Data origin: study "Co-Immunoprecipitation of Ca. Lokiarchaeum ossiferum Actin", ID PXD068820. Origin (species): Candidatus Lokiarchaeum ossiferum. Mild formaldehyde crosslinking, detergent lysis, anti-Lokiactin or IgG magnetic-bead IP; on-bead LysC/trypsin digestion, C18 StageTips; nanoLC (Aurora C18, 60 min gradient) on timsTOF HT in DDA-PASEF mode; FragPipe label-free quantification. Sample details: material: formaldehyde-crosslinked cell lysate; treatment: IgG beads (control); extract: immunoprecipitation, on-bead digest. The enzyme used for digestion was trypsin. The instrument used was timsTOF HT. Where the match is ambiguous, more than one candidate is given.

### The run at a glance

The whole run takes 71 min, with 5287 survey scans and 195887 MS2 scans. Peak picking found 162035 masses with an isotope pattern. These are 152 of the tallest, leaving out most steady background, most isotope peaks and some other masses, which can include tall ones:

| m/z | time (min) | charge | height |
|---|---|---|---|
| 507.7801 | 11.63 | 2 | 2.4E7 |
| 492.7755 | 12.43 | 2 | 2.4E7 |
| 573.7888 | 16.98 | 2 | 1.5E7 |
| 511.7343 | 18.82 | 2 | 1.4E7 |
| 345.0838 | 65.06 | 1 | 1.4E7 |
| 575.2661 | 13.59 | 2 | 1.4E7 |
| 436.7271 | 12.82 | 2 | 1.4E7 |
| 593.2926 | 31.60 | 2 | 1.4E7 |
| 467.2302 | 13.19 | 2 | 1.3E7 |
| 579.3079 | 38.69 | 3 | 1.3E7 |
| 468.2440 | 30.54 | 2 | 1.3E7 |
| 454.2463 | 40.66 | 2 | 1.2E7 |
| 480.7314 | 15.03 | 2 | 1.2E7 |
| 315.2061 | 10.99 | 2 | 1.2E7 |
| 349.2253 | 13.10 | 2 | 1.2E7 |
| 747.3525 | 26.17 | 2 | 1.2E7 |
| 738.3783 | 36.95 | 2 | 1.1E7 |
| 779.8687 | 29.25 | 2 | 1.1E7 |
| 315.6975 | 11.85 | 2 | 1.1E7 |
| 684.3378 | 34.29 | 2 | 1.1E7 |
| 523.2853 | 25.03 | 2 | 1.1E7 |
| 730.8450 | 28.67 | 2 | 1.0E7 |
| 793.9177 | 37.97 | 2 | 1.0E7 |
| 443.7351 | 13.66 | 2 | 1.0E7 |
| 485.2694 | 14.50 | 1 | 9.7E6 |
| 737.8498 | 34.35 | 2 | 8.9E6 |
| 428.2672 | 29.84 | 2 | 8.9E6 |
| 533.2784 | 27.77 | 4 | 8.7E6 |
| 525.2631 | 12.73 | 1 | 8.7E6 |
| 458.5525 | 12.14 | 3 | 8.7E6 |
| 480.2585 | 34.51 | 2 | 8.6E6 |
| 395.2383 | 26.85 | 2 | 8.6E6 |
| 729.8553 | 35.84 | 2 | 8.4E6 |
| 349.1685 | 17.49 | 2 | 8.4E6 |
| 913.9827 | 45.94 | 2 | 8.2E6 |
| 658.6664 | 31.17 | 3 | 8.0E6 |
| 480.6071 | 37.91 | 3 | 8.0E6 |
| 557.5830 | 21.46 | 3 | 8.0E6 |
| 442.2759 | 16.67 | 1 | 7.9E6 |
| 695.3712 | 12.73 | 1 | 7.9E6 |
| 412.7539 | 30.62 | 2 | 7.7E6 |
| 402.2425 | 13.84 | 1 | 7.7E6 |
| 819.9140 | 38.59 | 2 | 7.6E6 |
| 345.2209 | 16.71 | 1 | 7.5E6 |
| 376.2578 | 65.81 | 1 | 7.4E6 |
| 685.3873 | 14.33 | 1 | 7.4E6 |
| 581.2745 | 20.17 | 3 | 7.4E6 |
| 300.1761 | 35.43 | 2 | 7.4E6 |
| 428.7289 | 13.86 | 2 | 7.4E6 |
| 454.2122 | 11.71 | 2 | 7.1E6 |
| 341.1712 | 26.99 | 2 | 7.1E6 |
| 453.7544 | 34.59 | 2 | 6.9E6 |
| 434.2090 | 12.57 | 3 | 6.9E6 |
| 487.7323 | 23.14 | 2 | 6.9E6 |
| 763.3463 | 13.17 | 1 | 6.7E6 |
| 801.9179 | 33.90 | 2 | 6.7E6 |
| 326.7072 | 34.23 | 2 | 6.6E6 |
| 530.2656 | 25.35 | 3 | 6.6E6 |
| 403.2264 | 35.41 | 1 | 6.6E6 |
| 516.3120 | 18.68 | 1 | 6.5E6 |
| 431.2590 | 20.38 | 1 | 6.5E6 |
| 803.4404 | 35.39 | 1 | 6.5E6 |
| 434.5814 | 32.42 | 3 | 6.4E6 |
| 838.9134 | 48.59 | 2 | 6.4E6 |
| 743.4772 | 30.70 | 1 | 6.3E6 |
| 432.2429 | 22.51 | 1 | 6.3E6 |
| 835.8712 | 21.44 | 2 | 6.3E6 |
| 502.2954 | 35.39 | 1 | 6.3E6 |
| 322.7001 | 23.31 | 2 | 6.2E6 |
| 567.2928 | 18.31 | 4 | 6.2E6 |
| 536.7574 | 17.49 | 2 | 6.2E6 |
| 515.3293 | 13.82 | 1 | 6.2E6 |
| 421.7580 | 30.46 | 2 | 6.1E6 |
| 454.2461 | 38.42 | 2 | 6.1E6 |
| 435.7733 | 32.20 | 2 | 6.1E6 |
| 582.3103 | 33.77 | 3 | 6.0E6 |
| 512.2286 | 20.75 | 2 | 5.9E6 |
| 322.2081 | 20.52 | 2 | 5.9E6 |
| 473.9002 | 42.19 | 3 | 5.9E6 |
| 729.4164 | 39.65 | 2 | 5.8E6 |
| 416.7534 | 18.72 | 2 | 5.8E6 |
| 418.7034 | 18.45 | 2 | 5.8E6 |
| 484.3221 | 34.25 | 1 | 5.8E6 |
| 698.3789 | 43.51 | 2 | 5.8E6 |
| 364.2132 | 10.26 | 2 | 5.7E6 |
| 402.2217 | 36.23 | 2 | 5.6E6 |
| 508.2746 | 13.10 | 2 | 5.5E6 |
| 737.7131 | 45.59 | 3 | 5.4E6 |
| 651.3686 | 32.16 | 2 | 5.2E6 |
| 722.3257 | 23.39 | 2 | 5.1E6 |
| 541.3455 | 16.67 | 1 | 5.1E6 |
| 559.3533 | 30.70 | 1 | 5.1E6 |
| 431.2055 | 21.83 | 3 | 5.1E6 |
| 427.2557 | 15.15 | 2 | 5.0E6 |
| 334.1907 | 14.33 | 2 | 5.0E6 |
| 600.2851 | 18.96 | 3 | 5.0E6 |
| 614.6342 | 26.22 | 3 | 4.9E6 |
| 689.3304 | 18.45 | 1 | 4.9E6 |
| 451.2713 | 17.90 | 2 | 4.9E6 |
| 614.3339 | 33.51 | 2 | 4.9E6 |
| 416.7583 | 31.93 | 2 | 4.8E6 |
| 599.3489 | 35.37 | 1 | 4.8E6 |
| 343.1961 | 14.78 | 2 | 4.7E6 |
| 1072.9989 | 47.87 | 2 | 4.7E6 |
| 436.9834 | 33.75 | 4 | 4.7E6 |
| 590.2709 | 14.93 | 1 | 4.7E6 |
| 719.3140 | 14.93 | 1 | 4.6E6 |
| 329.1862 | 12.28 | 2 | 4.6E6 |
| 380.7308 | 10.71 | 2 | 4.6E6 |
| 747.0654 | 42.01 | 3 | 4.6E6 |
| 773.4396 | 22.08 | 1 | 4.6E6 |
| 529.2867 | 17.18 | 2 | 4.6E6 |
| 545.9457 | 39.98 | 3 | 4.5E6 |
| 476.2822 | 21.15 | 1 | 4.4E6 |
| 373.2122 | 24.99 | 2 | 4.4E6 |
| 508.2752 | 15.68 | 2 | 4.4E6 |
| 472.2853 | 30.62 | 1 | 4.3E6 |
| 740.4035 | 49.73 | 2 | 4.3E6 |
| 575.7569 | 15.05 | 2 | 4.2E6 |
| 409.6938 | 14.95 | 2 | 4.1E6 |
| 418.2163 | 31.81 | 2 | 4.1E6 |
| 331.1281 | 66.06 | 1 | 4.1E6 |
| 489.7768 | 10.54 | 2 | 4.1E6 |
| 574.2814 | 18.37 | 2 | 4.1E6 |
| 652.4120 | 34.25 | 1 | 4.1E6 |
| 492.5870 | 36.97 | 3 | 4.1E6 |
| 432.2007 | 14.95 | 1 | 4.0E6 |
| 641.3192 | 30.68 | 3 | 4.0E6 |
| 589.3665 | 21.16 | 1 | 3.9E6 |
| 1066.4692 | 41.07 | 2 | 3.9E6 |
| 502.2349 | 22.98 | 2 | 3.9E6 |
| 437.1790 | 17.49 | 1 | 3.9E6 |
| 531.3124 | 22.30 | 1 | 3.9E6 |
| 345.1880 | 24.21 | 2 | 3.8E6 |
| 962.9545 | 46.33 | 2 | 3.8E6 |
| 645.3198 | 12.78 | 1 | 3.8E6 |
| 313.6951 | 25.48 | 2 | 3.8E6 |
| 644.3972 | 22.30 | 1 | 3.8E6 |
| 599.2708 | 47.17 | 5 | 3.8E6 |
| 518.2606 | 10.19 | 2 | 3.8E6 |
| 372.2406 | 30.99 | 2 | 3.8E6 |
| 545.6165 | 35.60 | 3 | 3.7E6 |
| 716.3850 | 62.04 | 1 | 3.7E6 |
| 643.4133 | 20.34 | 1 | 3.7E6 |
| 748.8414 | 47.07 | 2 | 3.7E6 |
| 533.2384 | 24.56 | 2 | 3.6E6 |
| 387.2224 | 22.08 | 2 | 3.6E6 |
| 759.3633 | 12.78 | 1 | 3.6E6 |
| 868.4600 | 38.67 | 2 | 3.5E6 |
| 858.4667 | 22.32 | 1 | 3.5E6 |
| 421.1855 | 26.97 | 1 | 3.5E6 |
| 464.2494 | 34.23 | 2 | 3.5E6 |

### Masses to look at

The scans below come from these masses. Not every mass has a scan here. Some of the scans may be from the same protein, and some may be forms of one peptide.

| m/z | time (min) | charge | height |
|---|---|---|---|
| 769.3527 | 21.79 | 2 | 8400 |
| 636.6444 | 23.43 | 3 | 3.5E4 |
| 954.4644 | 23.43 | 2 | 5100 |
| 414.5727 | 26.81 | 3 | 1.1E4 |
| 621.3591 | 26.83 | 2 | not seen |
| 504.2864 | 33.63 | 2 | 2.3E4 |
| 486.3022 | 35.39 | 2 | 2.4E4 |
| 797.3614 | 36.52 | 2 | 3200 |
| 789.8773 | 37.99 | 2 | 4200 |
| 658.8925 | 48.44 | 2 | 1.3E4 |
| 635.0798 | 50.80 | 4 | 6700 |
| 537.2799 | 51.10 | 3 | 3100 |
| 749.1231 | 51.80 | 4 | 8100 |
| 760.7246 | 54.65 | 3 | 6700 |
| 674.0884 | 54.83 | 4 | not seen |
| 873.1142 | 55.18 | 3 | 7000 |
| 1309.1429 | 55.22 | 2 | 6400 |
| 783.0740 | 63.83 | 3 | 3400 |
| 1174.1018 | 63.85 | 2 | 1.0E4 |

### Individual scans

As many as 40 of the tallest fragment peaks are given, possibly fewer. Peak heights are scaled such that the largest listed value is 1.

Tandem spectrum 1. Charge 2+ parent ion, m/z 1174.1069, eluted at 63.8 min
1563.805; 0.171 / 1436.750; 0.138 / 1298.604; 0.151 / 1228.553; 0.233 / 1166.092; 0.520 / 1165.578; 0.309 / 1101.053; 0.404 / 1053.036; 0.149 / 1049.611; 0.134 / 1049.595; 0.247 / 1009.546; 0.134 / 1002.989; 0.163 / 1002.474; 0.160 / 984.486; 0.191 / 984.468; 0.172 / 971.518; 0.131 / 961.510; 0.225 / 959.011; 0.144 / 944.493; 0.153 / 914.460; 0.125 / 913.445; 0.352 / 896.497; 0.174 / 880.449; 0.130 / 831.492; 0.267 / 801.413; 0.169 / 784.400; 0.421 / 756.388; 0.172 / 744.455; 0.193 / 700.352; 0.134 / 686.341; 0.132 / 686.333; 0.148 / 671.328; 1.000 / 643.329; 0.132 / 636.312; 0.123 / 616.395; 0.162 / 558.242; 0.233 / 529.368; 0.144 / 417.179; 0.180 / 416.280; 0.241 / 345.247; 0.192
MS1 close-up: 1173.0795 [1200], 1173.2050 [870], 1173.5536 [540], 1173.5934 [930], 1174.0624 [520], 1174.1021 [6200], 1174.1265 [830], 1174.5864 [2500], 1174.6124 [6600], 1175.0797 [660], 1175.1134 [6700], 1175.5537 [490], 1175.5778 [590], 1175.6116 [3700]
Peptide call: VDDLDLIEANEAFASQSLAVVK [very strong, 99%]
Source protein: 3-ketoacyl-CoA thiolase (NEF87_002392, A0ABY6HTA3)
Annotated peaks: y3 at 345.247 | y4 at 416.280 | y5 at 529.368 | b5 at 558.242 | y6 at 616.395 | a6 at 643.329 | b6 at 671.328 | y7 at 744.455 | b7 at 784.400 | y8 at 831.492 | b8 at 913.445 | y18-NH3²⁺ at 944.493 | b9 at 984.486 | y19²⁺ at 1009.546 | y10 at 1049.595 | precursor-NH3²⁺ at 1165.578 | b12 at 1298.604 | y15 at 1563.805

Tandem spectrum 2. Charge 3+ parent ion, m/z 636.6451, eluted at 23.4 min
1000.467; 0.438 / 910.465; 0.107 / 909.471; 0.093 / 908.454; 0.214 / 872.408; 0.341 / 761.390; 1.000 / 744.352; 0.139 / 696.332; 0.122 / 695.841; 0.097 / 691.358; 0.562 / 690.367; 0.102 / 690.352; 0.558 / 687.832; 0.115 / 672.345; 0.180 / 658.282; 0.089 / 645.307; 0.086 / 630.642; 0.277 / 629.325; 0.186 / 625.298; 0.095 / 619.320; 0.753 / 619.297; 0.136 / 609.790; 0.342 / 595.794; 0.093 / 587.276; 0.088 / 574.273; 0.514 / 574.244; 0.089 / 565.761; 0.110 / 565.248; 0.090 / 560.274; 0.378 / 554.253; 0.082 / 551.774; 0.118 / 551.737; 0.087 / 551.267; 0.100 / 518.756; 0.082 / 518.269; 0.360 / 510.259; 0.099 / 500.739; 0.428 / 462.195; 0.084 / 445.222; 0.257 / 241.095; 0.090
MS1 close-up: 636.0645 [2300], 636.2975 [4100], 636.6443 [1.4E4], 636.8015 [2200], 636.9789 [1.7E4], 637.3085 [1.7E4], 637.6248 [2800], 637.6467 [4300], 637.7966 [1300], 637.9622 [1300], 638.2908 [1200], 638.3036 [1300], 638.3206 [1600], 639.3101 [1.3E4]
Peptide call: LTREEQDQFAATSQQR [strong, 90%]
Source protein: 3-ketoacyl-CoA thiolase (NEF87_002392, A0ABY6HTA3)
Annotated peaks: internal DQFA at 462.195 | b8²⁺ at 500.739 | y4 at 518.269 | y9²⁺ at 518.756 | b9-NH3²⁺ at 565.761 | b9²⁺ at 574.273 | b10²⁺ at 609.790 | y5 at 619.320 | b5 at 629.325 | precursor-H2O³⁺ at 630.642 | b11²⁺ at 645.307 | y6-H2O at 672.345 | y6 at 690.352 | b12²⁺ at 695.841 | y7-NH3 at 744.352 | y7 at 761.390 | b7 at 872.408 | y8 at 908.454 | b8 at 1000.467

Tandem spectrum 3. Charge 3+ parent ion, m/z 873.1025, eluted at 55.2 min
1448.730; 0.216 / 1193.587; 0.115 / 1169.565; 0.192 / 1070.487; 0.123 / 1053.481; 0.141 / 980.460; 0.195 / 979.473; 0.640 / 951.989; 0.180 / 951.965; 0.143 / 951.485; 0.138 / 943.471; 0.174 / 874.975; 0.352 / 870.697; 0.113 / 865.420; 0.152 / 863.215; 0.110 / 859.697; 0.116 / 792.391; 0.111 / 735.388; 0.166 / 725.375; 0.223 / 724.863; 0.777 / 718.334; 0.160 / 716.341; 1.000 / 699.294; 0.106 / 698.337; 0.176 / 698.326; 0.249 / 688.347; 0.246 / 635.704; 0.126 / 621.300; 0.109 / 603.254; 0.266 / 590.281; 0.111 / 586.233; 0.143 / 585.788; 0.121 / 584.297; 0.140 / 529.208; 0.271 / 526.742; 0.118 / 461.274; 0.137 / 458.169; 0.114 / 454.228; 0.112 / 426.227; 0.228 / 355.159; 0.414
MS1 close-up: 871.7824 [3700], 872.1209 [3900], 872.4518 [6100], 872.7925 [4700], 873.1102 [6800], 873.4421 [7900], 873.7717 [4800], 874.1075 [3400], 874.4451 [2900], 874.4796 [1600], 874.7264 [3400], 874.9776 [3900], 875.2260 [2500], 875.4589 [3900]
Peptide call: QASMGAGIPQEVPASTINMIC(cam)GSGLK [strong, 90%]
Source protein: 3-ketoacyl-CoA thiolase (NEF87_002392, A0ABY6HTA3)
Annotated peaks: internal PQE at 355.159 | internal PQEV at 454.228 | b5-NH3 at 458.169 | y5 at 461.274 | b6-NH3 at 529.208 | b7-NH3 at 586.233 | b7 at 603.254 | y6 at 621.300 | a8 at 688.347 | b8-H2O at 698.326 | b8 at 716.341 | y14²⁺ at 724.863 | y8 at 865.420 | y18²⁺ at 951.485 | y18²⁺ iso1 at 951.989 | y9 at 979.473 | b11-NH3 at 1053.481 | b11 at 1070.487 | b12 at 1169.565 | y11 at 1193.587 | y14 at 1448.730

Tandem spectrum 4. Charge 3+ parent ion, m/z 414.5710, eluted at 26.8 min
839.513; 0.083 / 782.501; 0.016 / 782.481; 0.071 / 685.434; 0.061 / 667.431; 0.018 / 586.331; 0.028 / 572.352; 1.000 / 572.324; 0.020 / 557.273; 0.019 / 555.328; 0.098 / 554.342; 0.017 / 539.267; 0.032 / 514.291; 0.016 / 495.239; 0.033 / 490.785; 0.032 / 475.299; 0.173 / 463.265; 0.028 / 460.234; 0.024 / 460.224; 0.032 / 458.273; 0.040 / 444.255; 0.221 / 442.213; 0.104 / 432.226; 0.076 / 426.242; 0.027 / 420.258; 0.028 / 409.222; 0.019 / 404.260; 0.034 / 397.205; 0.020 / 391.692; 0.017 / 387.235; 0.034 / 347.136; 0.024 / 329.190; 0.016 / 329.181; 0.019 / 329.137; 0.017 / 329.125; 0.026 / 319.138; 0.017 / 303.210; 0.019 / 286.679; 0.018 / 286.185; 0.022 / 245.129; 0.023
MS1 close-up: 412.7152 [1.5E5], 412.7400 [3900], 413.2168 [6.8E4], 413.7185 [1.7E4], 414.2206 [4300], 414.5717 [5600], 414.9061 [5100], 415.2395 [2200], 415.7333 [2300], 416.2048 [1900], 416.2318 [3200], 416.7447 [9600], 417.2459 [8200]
Peptide call: IMGTGPIPATRK [very strong, 99%]
Source protein: 3-ketoacyl-CoA thiolase (NEF87_002392, A0ABY6HTA3)
Annotated peaks: b2 at 245.129 | y2-NH3 at 286.185 | y5²⁺ at 286.679 | y2 at 303.210 | internal ATR at 329.190 | internal MGTG at 347.136 | y3-NH3 at 387.235 | y3 at 404.260 | y8²⁺ at 420.258 | internal PATR at 426.242 | a5 at 432.226 | b5-H2O at 442.213 | y4-NH3 at 458.273 | b5 at 460.224 | y4 at 475.299 | y10-NH3²⁺ at 490.785 | b6-H2O at 539.267 | y5-H2O at 554.342 | y5-NH3 at 555.328 | b6 at 557.273 | y5 at 572.352 | y6-H2O at 667.431 | y6 at 685.434 | y7 at 782.481 | y8 at 839.513

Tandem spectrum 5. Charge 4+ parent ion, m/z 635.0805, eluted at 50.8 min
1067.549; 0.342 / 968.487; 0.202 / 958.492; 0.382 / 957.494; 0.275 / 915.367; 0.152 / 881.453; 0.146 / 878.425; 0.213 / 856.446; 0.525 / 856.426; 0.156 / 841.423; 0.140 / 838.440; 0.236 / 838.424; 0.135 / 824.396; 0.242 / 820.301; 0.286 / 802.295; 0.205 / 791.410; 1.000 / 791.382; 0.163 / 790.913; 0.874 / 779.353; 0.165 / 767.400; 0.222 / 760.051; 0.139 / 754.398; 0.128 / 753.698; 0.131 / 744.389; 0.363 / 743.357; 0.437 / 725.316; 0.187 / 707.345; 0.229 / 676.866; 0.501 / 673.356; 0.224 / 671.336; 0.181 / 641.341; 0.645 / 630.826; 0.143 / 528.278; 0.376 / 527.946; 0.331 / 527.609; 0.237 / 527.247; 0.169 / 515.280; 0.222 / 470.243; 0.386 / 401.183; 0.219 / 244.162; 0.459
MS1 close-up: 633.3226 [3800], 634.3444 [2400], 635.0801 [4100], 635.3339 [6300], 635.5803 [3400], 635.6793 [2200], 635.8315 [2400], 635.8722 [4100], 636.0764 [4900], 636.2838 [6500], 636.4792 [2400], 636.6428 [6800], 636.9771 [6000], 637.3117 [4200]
Peptide call: EKADELGLTPMATIVSHASAGVDPK [very strong, 99%]
Source protein: 3-ketoacyl-CoA thiolase (NEF87_002392, A0ABY6HTA3)
Annotated peaks: y2 at 244.162 | internal TPMA at 401.183 | b9-H2O²⁺ at 470.243 | y5 at 515.280 | y16³⁺ at 527.609 | y16³⁺ iso1 at 527.946 | y16³⁺ iso2 at 528.278 | precursor-NH3⁴⁺ at 630.826 | y13²⁺ at 641.341 | y7 at 673.356 | y14²⁺ at 676.866 | b7 at 743.357 | y8 at 744.389 | y16²⁺ at 790.913 | y16²⁺ iso1 at 791.410 | b8-H2O at 838.424 | y17²⁺ at 841.423 | b8 at 856.446 | y9 at 881.453 | b9 at 957.494 | y10 at 968.487 | y11 at 1067.549

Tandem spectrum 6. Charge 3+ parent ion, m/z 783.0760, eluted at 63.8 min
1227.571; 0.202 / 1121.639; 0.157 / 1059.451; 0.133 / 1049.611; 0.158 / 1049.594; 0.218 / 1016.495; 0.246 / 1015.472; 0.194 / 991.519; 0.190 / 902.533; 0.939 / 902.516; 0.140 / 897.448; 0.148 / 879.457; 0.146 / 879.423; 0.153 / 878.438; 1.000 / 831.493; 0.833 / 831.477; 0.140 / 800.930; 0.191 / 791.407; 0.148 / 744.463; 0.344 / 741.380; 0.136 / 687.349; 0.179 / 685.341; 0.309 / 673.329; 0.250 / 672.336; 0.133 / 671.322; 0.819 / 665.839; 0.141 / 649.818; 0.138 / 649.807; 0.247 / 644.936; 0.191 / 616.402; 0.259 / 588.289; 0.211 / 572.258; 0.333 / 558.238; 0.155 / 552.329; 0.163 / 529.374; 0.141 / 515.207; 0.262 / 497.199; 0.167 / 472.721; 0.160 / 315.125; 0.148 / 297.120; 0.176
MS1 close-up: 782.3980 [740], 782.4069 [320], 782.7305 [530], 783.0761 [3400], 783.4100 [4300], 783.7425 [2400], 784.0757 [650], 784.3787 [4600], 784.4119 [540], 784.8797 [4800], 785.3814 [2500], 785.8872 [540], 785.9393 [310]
The same neutral mass as scan 1, in a different charge state and at about the same time. The peaks in common include that scan's b5, b6, y5, y6, y7, y8 and y10.
Peptide call: VDDLDLIEANEAFASQSLAVVK [strong, 90%]
Source protein: 3-ketoacyl-CoA thiolase (NEF87_002392, A0ABY6HTA3)
Annotated peaks: y5 at 529.374 | b5 at 558.238 | y6 at 616.402 | b6 at 671.322 | y7 at 744.463 | y8 at 831.493 | y9 at 902.533 | y10 at 1049.594 | b11 at 1227.571

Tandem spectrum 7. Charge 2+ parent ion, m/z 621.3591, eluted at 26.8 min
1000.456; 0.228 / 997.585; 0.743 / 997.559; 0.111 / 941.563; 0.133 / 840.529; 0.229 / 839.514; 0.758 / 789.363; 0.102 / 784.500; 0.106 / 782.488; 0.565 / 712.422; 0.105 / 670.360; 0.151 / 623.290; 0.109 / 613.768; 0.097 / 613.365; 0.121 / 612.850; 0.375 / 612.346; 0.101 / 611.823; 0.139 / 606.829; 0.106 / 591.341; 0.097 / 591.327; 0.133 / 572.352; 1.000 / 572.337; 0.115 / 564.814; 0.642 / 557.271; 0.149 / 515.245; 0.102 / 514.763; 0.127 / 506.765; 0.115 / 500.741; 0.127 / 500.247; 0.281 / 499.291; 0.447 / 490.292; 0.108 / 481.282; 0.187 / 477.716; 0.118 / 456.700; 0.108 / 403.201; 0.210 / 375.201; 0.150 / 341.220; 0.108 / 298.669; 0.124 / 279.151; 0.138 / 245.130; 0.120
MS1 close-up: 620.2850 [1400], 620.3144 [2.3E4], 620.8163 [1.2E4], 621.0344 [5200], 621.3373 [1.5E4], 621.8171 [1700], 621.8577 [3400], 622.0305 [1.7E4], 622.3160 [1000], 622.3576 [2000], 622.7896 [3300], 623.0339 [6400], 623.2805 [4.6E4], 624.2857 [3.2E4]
The same neutral mass as scan 4, in a different charge state and at about the same time. The peaks in common include scan 4's b2, b6, y5, y7 and y8.
Peptide call: IMGTGPIPATRK [very strong, 99%]
Source protein: 3-ketoacyl-CoA thiolase (NEF87_002392, A0ABY6HTA3)
Annotated peaks: b2 at 245.130 | b4 at 403.201 | y10-H2O²⁺ at 490.292 | y10²⁺ at 499.291 | b6 at 557.271 | y11²⁺ at 564.814 | y5 at 572.352 | precursor-H2O²⁺ at 612.346 | precursor-NH3²⁺ at 612.850 | b7 at 670.360 | y7 at 782.488 | y8 at 839.514 | y10 at 997.585

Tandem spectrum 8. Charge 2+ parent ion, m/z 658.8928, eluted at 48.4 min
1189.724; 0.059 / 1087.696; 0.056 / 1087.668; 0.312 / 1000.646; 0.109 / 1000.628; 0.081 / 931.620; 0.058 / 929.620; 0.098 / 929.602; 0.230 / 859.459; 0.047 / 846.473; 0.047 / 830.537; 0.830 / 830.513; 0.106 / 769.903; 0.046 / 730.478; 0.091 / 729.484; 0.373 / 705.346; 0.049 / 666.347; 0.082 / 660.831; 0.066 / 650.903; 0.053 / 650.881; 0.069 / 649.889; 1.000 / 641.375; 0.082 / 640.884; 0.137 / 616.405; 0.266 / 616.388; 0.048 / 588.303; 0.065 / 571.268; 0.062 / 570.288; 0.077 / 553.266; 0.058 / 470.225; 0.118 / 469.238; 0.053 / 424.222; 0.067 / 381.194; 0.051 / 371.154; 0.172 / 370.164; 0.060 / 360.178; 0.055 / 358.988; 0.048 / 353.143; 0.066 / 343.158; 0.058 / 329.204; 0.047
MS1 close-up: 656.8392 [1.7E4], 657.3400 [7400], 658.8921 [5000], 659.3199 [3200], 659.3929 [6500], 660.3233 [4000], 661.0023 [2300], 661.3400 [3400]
Peptide call: QTSAVTLGSLVIK [very strong, 99%]
Source protein: 3-ketoacyl-CoA thiolase (NEF87_002392, A0ABY6HTA3)
Annotated peaks: b4-NH3 at 371.154 | b5-H2O at 469.238 | b5-NH3 at 470.225 | b6-H2O at 570.288 | b6-NH3 at 571.268 | b6 at 588.303 | y6 at 616.405 | precursor-H2O²⁺ at 649.889 | y7 at 729.484 | y8 at 830.537 | y9 at 929.602 | y10 at 1000.646 | y11 at 1087.668

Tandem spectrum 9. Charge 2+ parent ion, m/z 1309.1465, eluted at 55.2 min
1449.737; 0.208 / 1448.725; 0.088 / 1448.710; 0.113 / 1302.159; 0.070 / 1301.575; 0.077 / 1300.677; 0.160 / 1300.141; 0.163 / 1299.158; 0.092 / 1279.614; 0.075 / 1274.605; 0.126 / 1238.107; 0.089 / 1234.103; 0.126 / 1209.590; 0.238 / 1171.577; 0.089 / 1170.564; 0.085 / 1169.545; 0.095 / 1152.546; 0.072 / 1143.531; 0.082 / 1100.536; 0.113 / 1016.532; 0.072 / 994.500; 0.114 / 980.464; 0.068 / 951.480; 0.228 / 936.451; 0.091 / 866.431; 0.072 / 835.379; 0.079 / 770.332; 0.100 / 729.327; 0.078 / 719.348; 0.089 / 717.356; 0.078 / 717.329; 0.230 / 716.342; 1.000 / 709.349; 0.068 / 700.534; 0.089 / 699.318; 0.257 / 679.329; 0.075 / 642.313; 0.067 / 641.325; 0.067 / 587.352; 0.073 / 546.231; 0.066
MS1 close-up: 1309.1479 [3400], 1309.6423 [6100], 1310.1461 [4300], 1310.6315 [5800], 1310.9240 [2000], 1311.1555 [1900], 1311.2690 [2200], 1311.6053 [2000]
The same neutral mass as scan 3, at another charge and at about the same time. Shared peaks include that scan's b8, b12, y14 and y18²⁺.
Peptide call: QASMGAGIPQEVPASTINMIC(cam)GSGLK [weak, 60%]
Source protein: 3-ketoacyl-CoA thiolase (NEF87_002392, A0ABY6HTA3), if the peptide is right
Annotated peaks: b6 at 546.231 | b8-NH3 at 699.318 | b8 at 716.342 | y7-NH3 at 717.356 | y18²⁺ at 951.480 | b12-NH3 at 1152.546 | b12 at 1169.545 | y24²⁺ at 1209.590 | precursor-H2O²⁺ at 1300.141 | y14 at 1448.725

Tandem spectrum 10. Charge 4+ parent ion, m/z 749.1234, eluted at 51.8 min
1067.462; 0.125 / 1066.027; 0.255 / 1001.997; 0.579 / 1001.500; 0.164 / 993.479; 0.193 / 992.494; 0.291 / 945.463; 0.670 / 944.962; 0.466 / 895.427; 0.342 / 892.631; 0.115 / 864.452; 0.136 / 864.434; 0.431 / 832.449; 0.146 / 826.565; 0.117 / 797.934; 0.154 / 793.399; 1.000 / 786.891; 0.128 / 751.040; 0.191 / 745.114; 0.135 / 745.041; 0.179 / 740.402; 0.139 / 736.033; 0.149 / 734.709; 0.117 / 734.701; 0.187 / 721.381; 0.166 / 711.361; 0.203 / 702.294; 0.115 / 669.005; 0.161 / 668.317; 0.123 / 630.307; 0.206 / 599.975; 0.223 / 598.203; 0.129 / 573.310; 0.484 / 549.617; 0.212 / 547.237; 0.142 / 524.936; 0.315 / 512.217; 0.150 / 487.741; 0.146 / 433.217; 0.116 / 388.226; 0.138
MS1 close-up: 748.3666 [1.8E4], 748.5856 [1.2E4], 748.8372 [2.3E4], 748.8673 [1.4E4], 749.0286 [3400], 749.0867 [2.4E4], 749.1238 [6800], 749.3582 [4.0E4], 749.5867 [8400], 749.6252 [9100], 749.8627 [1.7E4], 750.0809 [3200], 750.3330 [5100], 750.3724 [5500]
Peptide call: RANIPGDKVDEVFMGC(cam)VLQAGYGQGVGR [strong, 90%]
Source protein: 3-ketoacyl-CoA thiolase (NEF87_002392, A0ABY6HTA3)
Annotated peaks: y4 at 388.226 | b14³⁺ at 524.936 | y6 at 573.310 | b17³⁺ at 630.307 | y14²⁺ at 711.361 | b13²⁺ at 721.381 | b14²⁺ at 786.891 | y8 at 793.399 | y9 at 864.434 | b16²⁺ at 895.427 | b17²⁺ at 944.962 | b17²⁺ iso1 at 945.463 | y10 at 992.494 | b18²⁺ at 1001.500

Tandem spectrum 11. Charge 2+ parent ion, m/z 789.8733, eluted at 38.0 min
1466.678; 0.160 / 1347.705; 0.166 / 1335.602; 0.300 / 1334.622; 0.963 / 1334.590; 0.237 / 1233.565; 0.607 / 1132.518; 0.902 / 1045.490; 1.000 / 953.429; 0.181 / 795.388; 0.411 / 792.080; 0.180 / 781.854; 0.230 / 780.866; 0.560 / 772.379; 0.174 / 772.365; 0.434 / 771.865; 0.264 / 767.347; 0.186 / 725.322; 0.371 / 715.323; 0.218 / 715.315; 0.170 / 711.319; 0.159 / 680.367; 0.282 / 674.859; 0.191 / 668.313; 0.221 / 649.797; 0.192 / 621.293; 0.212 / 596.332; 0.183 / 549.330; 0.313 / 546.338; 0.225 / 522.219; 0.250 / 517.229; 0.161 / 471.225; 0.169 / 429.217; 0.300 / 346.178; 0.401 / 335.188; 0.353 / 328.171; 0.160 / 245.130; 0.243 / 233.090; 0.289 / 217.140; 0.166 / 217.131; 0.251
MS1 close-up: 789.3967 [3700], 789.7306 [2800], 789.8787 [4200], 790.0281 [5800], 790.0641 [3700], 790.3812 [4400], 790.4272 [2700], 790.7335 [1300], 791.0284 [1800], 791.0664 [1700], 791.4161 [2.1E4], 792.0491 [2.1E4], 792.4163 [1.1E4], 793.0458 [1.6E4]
Peptide call: IMTTSSYDMTLTSK [very strong, 99%]
Source protein: Uncharacterized protein (NEF87_002307, A0ABY6HR84)
Annotated peaks: a2 at 217.140 | b2 at 245.130 | b3-H2O at 328.171 | y3 at 335.188 | b3 at 346.178 | b4-H2O at 429.217 | y8-NH3²⁺ at 471.225 | y5 at 549.330 | b6 at 621.293 | y6 at 680.367 | precursor-H2O²⁺ at 780.866 | y7 at 795.388 | y9 at 1045.490 | y10 at 1132.518 | y11 at 1233.565 | y12 at 1334.622

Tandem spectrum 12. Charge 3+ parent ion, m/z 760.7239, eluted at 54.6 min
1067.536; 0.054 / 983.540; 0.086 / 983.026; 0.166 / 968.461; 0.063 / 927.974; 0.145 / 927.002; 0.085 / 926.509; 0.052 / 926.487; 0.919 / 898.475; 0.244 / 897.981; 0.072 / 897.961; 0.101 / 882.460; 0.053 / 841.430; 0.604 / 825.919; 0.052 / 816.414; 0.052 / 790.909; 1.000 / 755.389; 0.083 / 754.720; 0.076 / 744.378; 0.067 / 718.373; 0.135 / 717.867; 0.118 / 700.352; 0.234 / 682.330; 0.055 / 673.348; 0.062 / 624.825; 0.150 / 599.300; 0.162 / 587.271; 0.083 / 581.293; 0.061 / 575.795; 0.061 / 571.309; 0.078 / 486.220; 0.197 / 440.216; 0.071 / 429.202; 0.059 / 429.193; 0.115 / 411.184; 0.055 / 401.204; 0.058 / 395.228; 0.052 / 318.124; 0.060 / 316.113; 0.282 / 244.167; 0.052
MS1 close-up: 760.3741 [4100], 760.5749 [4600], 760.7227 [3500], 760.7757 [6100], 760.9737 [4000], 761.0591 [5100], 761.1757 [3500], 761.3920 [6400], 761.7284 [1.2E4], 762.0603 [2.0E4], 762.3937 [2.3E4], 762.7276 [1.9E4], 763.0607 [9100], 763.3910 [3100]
Against scan 5, the neutral mass is about 257.14 Da lighter. The peaks in common include that scan's y2, y7, y8, y11, y16²⁺ and y17²⁺. Shifted by that mass: that scan's b7 to 486.220 (b5 here), b8 to 599.300 (b6 here), b9 to 700.352 (b7 here).
Peptide call: ADELGLTPMATIVSHASAGVDPK [strong, 90%]
Source protein: 3-ketoacyl-CoA thiolase (NEF87_002392, A0ABY6HTA3)
Annotated peaks: y2 at 244.167 | b3 at 316.113 | a4 at 401.204 | b4-H2O at 411.184 | b4 at 429.202 | b5 at 486.220 | a6 at 571.309 | b6-H2O at 581.293 | b6 at 599.300 | y7 at 673.348 | b7-H2O at 682.330 | b7 at 700.352 | y8 at 744.378 | precursor-H2O³⁺ at 754.720 | y16²⁺ at 790.909 | y17²⁺ at 841.430 | y18²⁺ at 897.981 | y19²⁺ at 926.487 | y10 at 968.461 | y20²⁺ at 983.026 | y11 at 1067.536

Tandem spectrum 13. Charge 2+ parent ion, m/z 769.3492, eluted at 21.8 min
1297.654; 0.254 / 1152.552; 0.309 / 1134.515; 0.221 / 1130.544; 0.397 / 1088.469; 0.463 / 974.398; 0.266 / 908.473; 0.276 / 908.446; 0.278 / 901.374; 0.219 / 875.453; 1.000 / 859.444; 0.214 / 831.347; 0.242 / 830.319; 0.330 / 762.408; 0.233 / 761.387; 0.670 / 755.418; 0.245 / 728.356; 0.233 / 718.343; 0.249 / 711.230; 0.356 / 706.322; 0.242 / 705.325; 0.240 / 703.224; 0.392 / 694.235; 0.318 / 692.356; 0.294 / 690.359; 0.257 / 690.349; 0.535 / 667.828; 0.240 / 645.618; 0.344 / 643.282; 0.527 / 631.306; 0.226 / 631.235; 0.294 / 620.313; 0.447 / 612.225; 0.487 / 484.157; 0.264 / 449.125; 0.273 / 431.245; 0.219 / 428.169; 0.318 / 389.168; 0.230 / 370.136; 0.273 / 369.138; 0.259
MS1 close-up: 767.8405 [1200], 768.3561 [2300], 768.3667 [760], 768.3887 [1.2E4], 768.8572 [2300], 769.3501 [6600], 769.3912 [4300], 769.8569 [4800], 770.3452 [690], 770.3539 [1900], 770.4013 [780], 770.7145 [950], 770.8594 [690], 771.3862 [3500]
Against scan 2, this peptide measures about 370.23 Da lighter. Recurring here: that scan's y6, y7 and y8.
Peptide call: EEQDQFAATSQQR [strong, 90%]
Source protein: 3-ketoacyl-CoA thiolase (NEF87_002392, A0ABY6HTA3)
Annotated peaks: b3-H2O at 369.138 | y3 at 431.245 | b5-H2O at 612.225 | y11-H2O²⁺ at 631.306 | y6 at 690.349 | y7 at 761.387 | b7-H2O at 830.319 | b8-H2O at 901.374 | y8 at 908.446 | y10-NH3 at 1134.515

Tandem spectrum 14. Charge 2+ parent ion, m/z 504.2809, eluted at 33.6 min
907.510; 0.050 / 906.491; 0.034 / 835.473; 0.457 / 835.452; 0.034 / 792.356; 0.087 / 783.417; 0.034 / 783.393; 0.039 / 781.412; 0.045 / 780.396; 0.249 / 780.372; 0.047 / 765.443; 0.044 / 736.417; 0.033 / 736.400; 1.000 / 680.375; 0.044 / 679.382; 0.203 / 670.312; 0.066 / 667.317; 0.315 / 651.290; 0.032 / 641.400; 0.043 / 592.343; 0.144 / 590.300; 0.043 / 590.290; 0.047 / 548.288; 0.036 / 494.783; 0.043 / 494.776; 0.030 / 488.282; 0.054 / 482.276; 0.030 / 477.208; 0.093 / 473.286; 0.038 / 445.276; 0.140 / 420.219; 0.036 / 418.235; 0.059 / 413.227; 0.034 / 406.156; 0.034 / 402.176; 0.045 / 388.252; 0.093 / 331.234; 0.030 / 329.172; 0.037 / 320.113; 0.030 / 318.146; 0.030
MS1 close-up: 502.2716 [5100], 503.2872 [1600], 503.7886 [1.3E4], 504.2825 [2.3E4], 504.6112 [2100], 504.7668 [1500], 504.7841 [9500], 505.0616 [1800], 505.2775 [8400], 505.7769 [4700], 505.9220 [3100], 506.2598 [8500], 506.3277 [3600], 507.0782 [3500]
Peptide call: TAVGSFGGALK [very strong, 99%]
Source protein: 3-ketoacyl-CoA thiolase (NEF87_002392, A0ABY6HTA3)
Annotated peaks: y3 at 331.234 | y4 at 388.252 | y9²⁺ at 418.235 | y5 at 445.276 | y6 at 592.343 | y7 at 679.382 | y8 at 736.400 | y9 at 835.473 | y10 at 906.491

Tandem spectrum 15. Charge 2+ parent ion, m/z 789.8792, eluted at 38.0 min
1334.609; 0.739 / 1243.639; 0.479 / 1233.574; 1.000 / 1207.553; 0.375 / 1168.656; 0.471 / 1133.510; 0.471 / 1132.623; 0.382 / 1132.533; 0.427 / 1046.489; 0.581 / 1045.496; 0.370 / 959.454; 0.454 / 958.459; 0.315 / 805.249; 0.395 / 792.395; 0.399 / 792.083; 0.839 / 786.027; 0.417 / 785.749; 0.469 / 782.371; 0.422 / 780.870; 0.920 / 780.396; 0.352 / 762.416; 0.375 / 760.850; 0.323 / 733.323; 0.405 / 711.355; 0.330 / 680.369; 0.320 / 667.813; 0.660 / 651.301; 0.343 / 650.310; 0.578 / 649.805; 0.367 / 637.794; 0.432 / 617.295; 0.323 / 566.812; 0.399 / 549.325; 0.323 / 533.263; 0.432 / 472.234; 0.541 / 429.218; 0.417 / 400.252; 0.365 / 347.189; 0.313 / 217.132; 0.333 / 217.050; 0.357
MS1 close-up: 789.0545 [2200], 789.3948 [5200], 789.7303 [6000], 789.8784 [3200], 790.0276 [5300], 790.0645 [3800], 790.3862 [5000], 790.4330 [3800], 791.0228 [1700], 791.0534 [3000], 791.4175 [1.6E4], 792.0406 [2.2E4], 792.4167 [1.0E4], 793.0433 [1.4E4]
Same precursor as scan 11 and at about the same time. Shared peaks include that scan's y5, y6, y9, y10, y11 and y12.
Peptide call: IMTTSSYDMTLTSK [very strong, 99%]
Source protein: Uncharacterized protein (NEF87_002307, A0ABY6HR84)
Annotated peaks: b4-H2O at 429.218 | y5 at 549.325 | y11²⁺ at 617.295 | y12²⁺ at 667.813 | y6 at 680.369 | y13²⁺ at 733.323 | precursor-H2O²⁺ at 780.870 | y8 at 958.459 | y9 at 1045.496 | y10 at 1132.533 | y11 at 1233.574 | y12 at 1334.609

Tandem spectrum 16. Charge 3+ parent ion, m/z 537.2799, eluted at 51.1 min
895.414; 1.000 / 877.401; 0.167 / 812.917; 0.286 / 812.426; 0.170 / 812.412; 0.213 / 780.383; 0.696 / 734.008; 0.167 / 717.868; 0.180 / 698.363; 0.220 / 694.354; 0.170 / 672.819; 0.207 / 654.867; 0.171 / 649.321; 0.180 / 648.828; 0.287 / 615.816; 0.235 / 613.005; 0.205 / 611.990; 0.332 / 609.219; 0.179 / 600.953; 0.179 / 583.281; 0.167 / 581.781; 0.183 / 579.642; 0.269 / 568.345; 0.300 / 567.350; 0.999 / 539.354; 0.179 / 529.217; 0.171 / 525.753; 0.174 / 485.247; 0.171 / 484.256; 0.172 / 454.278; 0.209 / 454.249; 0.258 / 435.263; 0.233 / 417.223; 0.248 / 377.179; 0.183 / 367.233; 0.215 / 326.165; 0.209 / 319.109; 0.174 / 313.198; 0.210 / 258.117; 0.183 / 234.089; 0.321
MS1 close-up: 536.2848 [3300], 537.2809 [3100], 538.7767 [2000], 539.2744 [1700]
Peptide call: KDPIIFDTDEFIR selected as M+1 [moderate, 70%]
Source protein: 3-ketoacyl-CoA thiolase (NEF87_002392, A0ABY6HTA3), if the peptide is right
Annotated peaks: a5 at 539.354 | b5 at 567.350 | b12²⁺ at 717.868 | y6 at 780.383 | b7-NH3 at 812.426 | y7-H2O at 877.401 | y7 at 895.414

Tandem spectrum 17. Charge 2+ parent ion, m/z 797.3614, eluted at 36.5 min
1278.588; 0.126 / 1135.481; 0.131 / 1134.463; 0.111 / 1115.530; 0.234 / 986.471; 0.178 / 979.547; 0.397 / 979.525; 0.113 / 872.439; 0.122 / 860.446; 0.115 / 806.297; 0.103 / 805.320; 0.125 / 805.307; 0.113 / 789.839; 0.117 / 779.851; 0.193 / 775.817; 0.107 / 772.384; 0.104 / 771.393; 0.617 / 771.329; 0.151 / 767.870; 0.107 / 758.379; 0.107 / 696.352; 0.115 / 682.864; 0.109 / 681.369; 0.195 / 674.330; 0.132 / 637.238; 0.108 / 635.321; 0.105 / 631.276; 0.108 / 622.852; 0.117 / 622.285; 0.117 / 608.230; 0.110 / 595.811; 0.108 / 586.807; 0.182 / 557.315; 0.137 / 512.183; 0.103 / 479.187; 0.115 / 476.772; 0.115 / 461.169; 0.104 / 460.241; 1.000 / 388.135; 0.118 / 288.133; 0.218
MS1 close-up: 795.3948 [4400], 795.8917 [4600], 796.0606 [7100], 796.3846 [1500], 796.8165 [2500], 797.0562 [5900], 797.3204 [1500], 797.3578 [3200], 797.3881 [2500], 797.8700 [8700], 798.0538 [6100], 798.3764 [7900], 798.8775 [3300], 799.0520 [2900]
Peptide call: EWYENTPDVPTDK [very strong, 99%]
Source protein: Bifunctional protein GlmU (NEF87_003478, A0ABY6HV18)
Annotated peaks: a2 at 288.133 | y4 at 460.241 | b3 at 479.187 | b4 at 608.230 | y11-NH3²⁺ at 631.276 | y6 at 674.330 | y7 at 771.393 | b6-H2O at 805.320 | b6-NH3 at 806.297 | y8 at 872.439 | y9 at 986.471 | y10 at 1115.530 | b9 at 1134.463 | y11 at 1278.588

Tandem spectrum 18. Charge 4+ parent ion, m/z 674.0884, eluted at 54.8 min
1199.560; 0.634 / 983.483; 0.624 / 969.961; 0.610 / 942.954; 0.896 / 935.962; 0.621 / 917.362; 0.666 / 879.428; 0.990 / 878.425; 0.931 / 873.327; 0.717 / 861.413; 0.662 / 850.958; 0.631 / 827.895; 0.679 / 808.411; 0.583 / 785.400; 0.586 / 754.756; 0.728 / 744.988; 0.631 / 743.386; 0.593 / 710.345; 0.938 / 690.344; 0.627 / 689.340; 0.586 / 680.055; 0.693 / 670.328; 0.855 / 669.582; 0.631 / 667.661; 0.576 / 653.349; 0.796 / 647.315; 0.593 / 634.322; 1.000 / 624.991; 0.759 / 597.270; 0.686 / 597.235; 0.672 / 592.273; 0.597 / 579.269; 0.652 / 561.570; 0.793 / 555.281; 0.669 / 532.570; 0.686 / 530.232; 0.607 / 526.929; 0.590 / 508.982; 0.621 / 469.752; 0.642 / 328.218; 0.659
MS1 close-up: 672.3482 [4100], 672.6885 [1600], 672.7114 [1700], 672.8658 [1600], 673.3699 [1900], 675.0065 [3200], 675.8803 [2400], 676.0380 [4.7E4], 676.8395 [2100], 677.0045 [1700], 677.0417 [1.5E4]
Peptide call: TQFYGIVETDEDNIIHSMVEKPK [weak, 60%]
Source protein: Bifunctional protein GlmU (NEF87_003478, A0ABY6HV18), if the peptide is right
Annotated peaks: b5 at 597.270 | precursor-H2O⁴⁺ at 669.582 | b6 at 710.345 | y14²⁺ at 827.895 | y15²⁺ at 878.425 | y16²⁺ at 942.954 | y17-H2O²⁺ at 983.483

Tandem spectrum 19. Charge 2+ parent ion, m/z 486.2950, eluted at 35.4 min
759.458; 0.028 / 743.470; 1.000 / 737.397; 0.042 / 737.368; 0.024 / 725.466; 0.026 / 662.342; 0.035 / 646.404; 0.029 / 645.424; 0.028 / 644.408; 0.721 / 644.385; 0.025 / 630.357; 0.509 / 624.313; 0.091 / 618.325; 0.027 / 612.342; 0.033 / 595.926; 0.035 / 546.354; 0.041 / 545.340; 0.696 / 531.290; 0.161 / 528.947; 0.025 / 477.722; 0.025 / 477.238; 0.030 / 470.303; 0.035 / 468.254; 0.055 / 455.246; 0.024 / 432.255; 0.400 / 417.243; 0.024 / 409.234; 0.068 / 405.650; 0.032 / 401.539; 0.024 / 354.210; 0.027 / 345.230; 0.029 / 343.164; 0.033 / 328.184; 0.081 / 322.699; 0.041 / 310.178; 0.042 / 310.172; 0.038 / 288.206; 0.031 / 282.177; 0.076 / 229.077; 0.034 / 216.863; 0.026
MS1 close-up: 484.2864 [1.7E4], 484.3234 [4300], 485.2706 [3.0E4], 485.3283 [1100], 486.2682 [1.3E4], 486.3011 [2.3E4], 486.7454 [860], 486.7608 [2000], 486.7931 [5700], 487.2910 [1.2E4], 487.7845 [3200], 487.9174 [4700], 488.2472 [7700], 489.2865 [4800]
Peptide call: EVVVISAVR [strong, 85%]
Source protein: 3-ketoacyl-CoA thiolase (NEF87_002392, A0ABY6HTA3)
Annotated peaks: b3-H2O at 310.178 | b3 at 328.184 | y3 at 345.230 | y4 at 432.255 | y5 at 545.340 | y6 at 644.408 | y7-H2O at 725.466 | y7 at 743.470

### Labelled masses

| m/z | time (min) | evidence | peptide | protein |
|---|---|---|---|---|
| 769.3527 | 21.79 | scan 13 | EEQDQFAATSQQR | 3-ketoacyl-CoA thiolase (A0ABY6HTA3) |
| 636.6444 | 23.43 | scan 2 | LTREEQDQFAATSQQR | 3-ketoacyl-CoA thiolase (A0ABY6HTA3) |
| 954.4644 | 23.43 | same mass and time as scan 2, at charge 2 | LTREEQDQFAATSQQR | 3-ketoacyl-CoA thiolase (A0ABY6HTA3) |
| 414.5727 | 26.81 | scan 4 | IMGTGPIPATRK | 3-ketoacyl-CoA thiolase (A0ABY6HTA3) |
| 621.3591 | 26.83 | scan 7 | IMGTGPIPATRK | 3-ketoacyl-CoA thiolase (A0ABY6HTA3) |
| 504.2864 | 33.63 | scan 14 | TAVGSFGGALK | 3-ketoacyl-CoA thiolase (A0ABY6HTA3) |
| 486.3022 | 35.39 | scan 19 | EVVVISAVR | 3-ketoacyl-CoA thiolase (A0ABY6HTA3) |
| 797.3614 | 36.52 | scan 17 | EWYENTPDVPTDK | Bifunctional protein GlmU (A0ABY6HV18) |
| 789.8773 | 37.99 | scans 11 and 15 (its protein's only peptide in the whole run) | IMTTSSYDMTLTSK | Uncharacterized protein (A0ABY6HR84) (rests on one peptide) |
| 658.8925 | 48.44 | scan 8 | QTSAVTLGSLVIK | 3-ketoacyl-CoA thiolase (A0ABY6HTA3) |
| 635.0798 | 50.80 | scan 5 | EKADELGLTPMATIVSHASAGVDPK | 3-ketoacyl-CoA thiolase (A0ABY6HTA3) |
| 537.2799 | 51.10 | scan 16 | KDPIIFDTDEFIR selected as M+1 (uncertain) | 3-ketoacyl-CoA thiolase (A0ABY6HTA3), if the peptide is right |
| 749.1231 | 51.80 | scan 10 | RANIPGDKVDEVFMGC(cam)VLQAGYGQGVGR | 3-ketoacyl-CoA thiolase (A0ABY6HTA3) |
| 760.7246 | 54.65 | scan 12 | ADELGLTPMATIVSHASAGVDPK | 3-ketoacyl-CoA thiolase (A0ABY6HTA3) |
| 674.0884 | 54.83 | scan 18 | TQFYGIVETDEDNIIHSMVEKPK (uncertain) | Bifunctional protein GlmU (A0ABY6HV18), if the peptide is right |
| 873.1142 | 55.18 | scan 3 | QASMGAGIPQEVPASTINMIC(cam)GSGLK | 3-ketoacyl-CoA thiolase (A0ABY6HTA3) |
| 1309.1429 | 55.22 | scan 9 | QASMGAGIPQEVPASTINMIC(cam)GSGLK (uncertain) | 3-ketoacyl-CoA thiolase (A0ABY6HTA3), if the peptide is right |
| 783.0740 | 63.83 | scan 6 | VDDLDLIEANEAFASQSLAVVK | 3-ketoacyl-CoA thiolase (A0ABY6HTA3) |
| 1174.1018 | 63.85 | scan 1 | VDDLDLIEANEAFASQSLAVVK | 3-ketoacyl-CoA thiolase (A0ABY6HTA3) |

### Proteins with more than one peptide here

- Scans 1, 2, 3, 4, 5, 6, 7, 8, 10, 12, 13, 14 and 19: 11 peptides of 3-ketoacyl-CoA thiolase (NEF87_002392, A0ABY6HTA3). These scans cover residues 3-35, 40-93, 170-185, 263-299 and 308-329 of its 392 residues. Scans 9 and 16 may belong here too.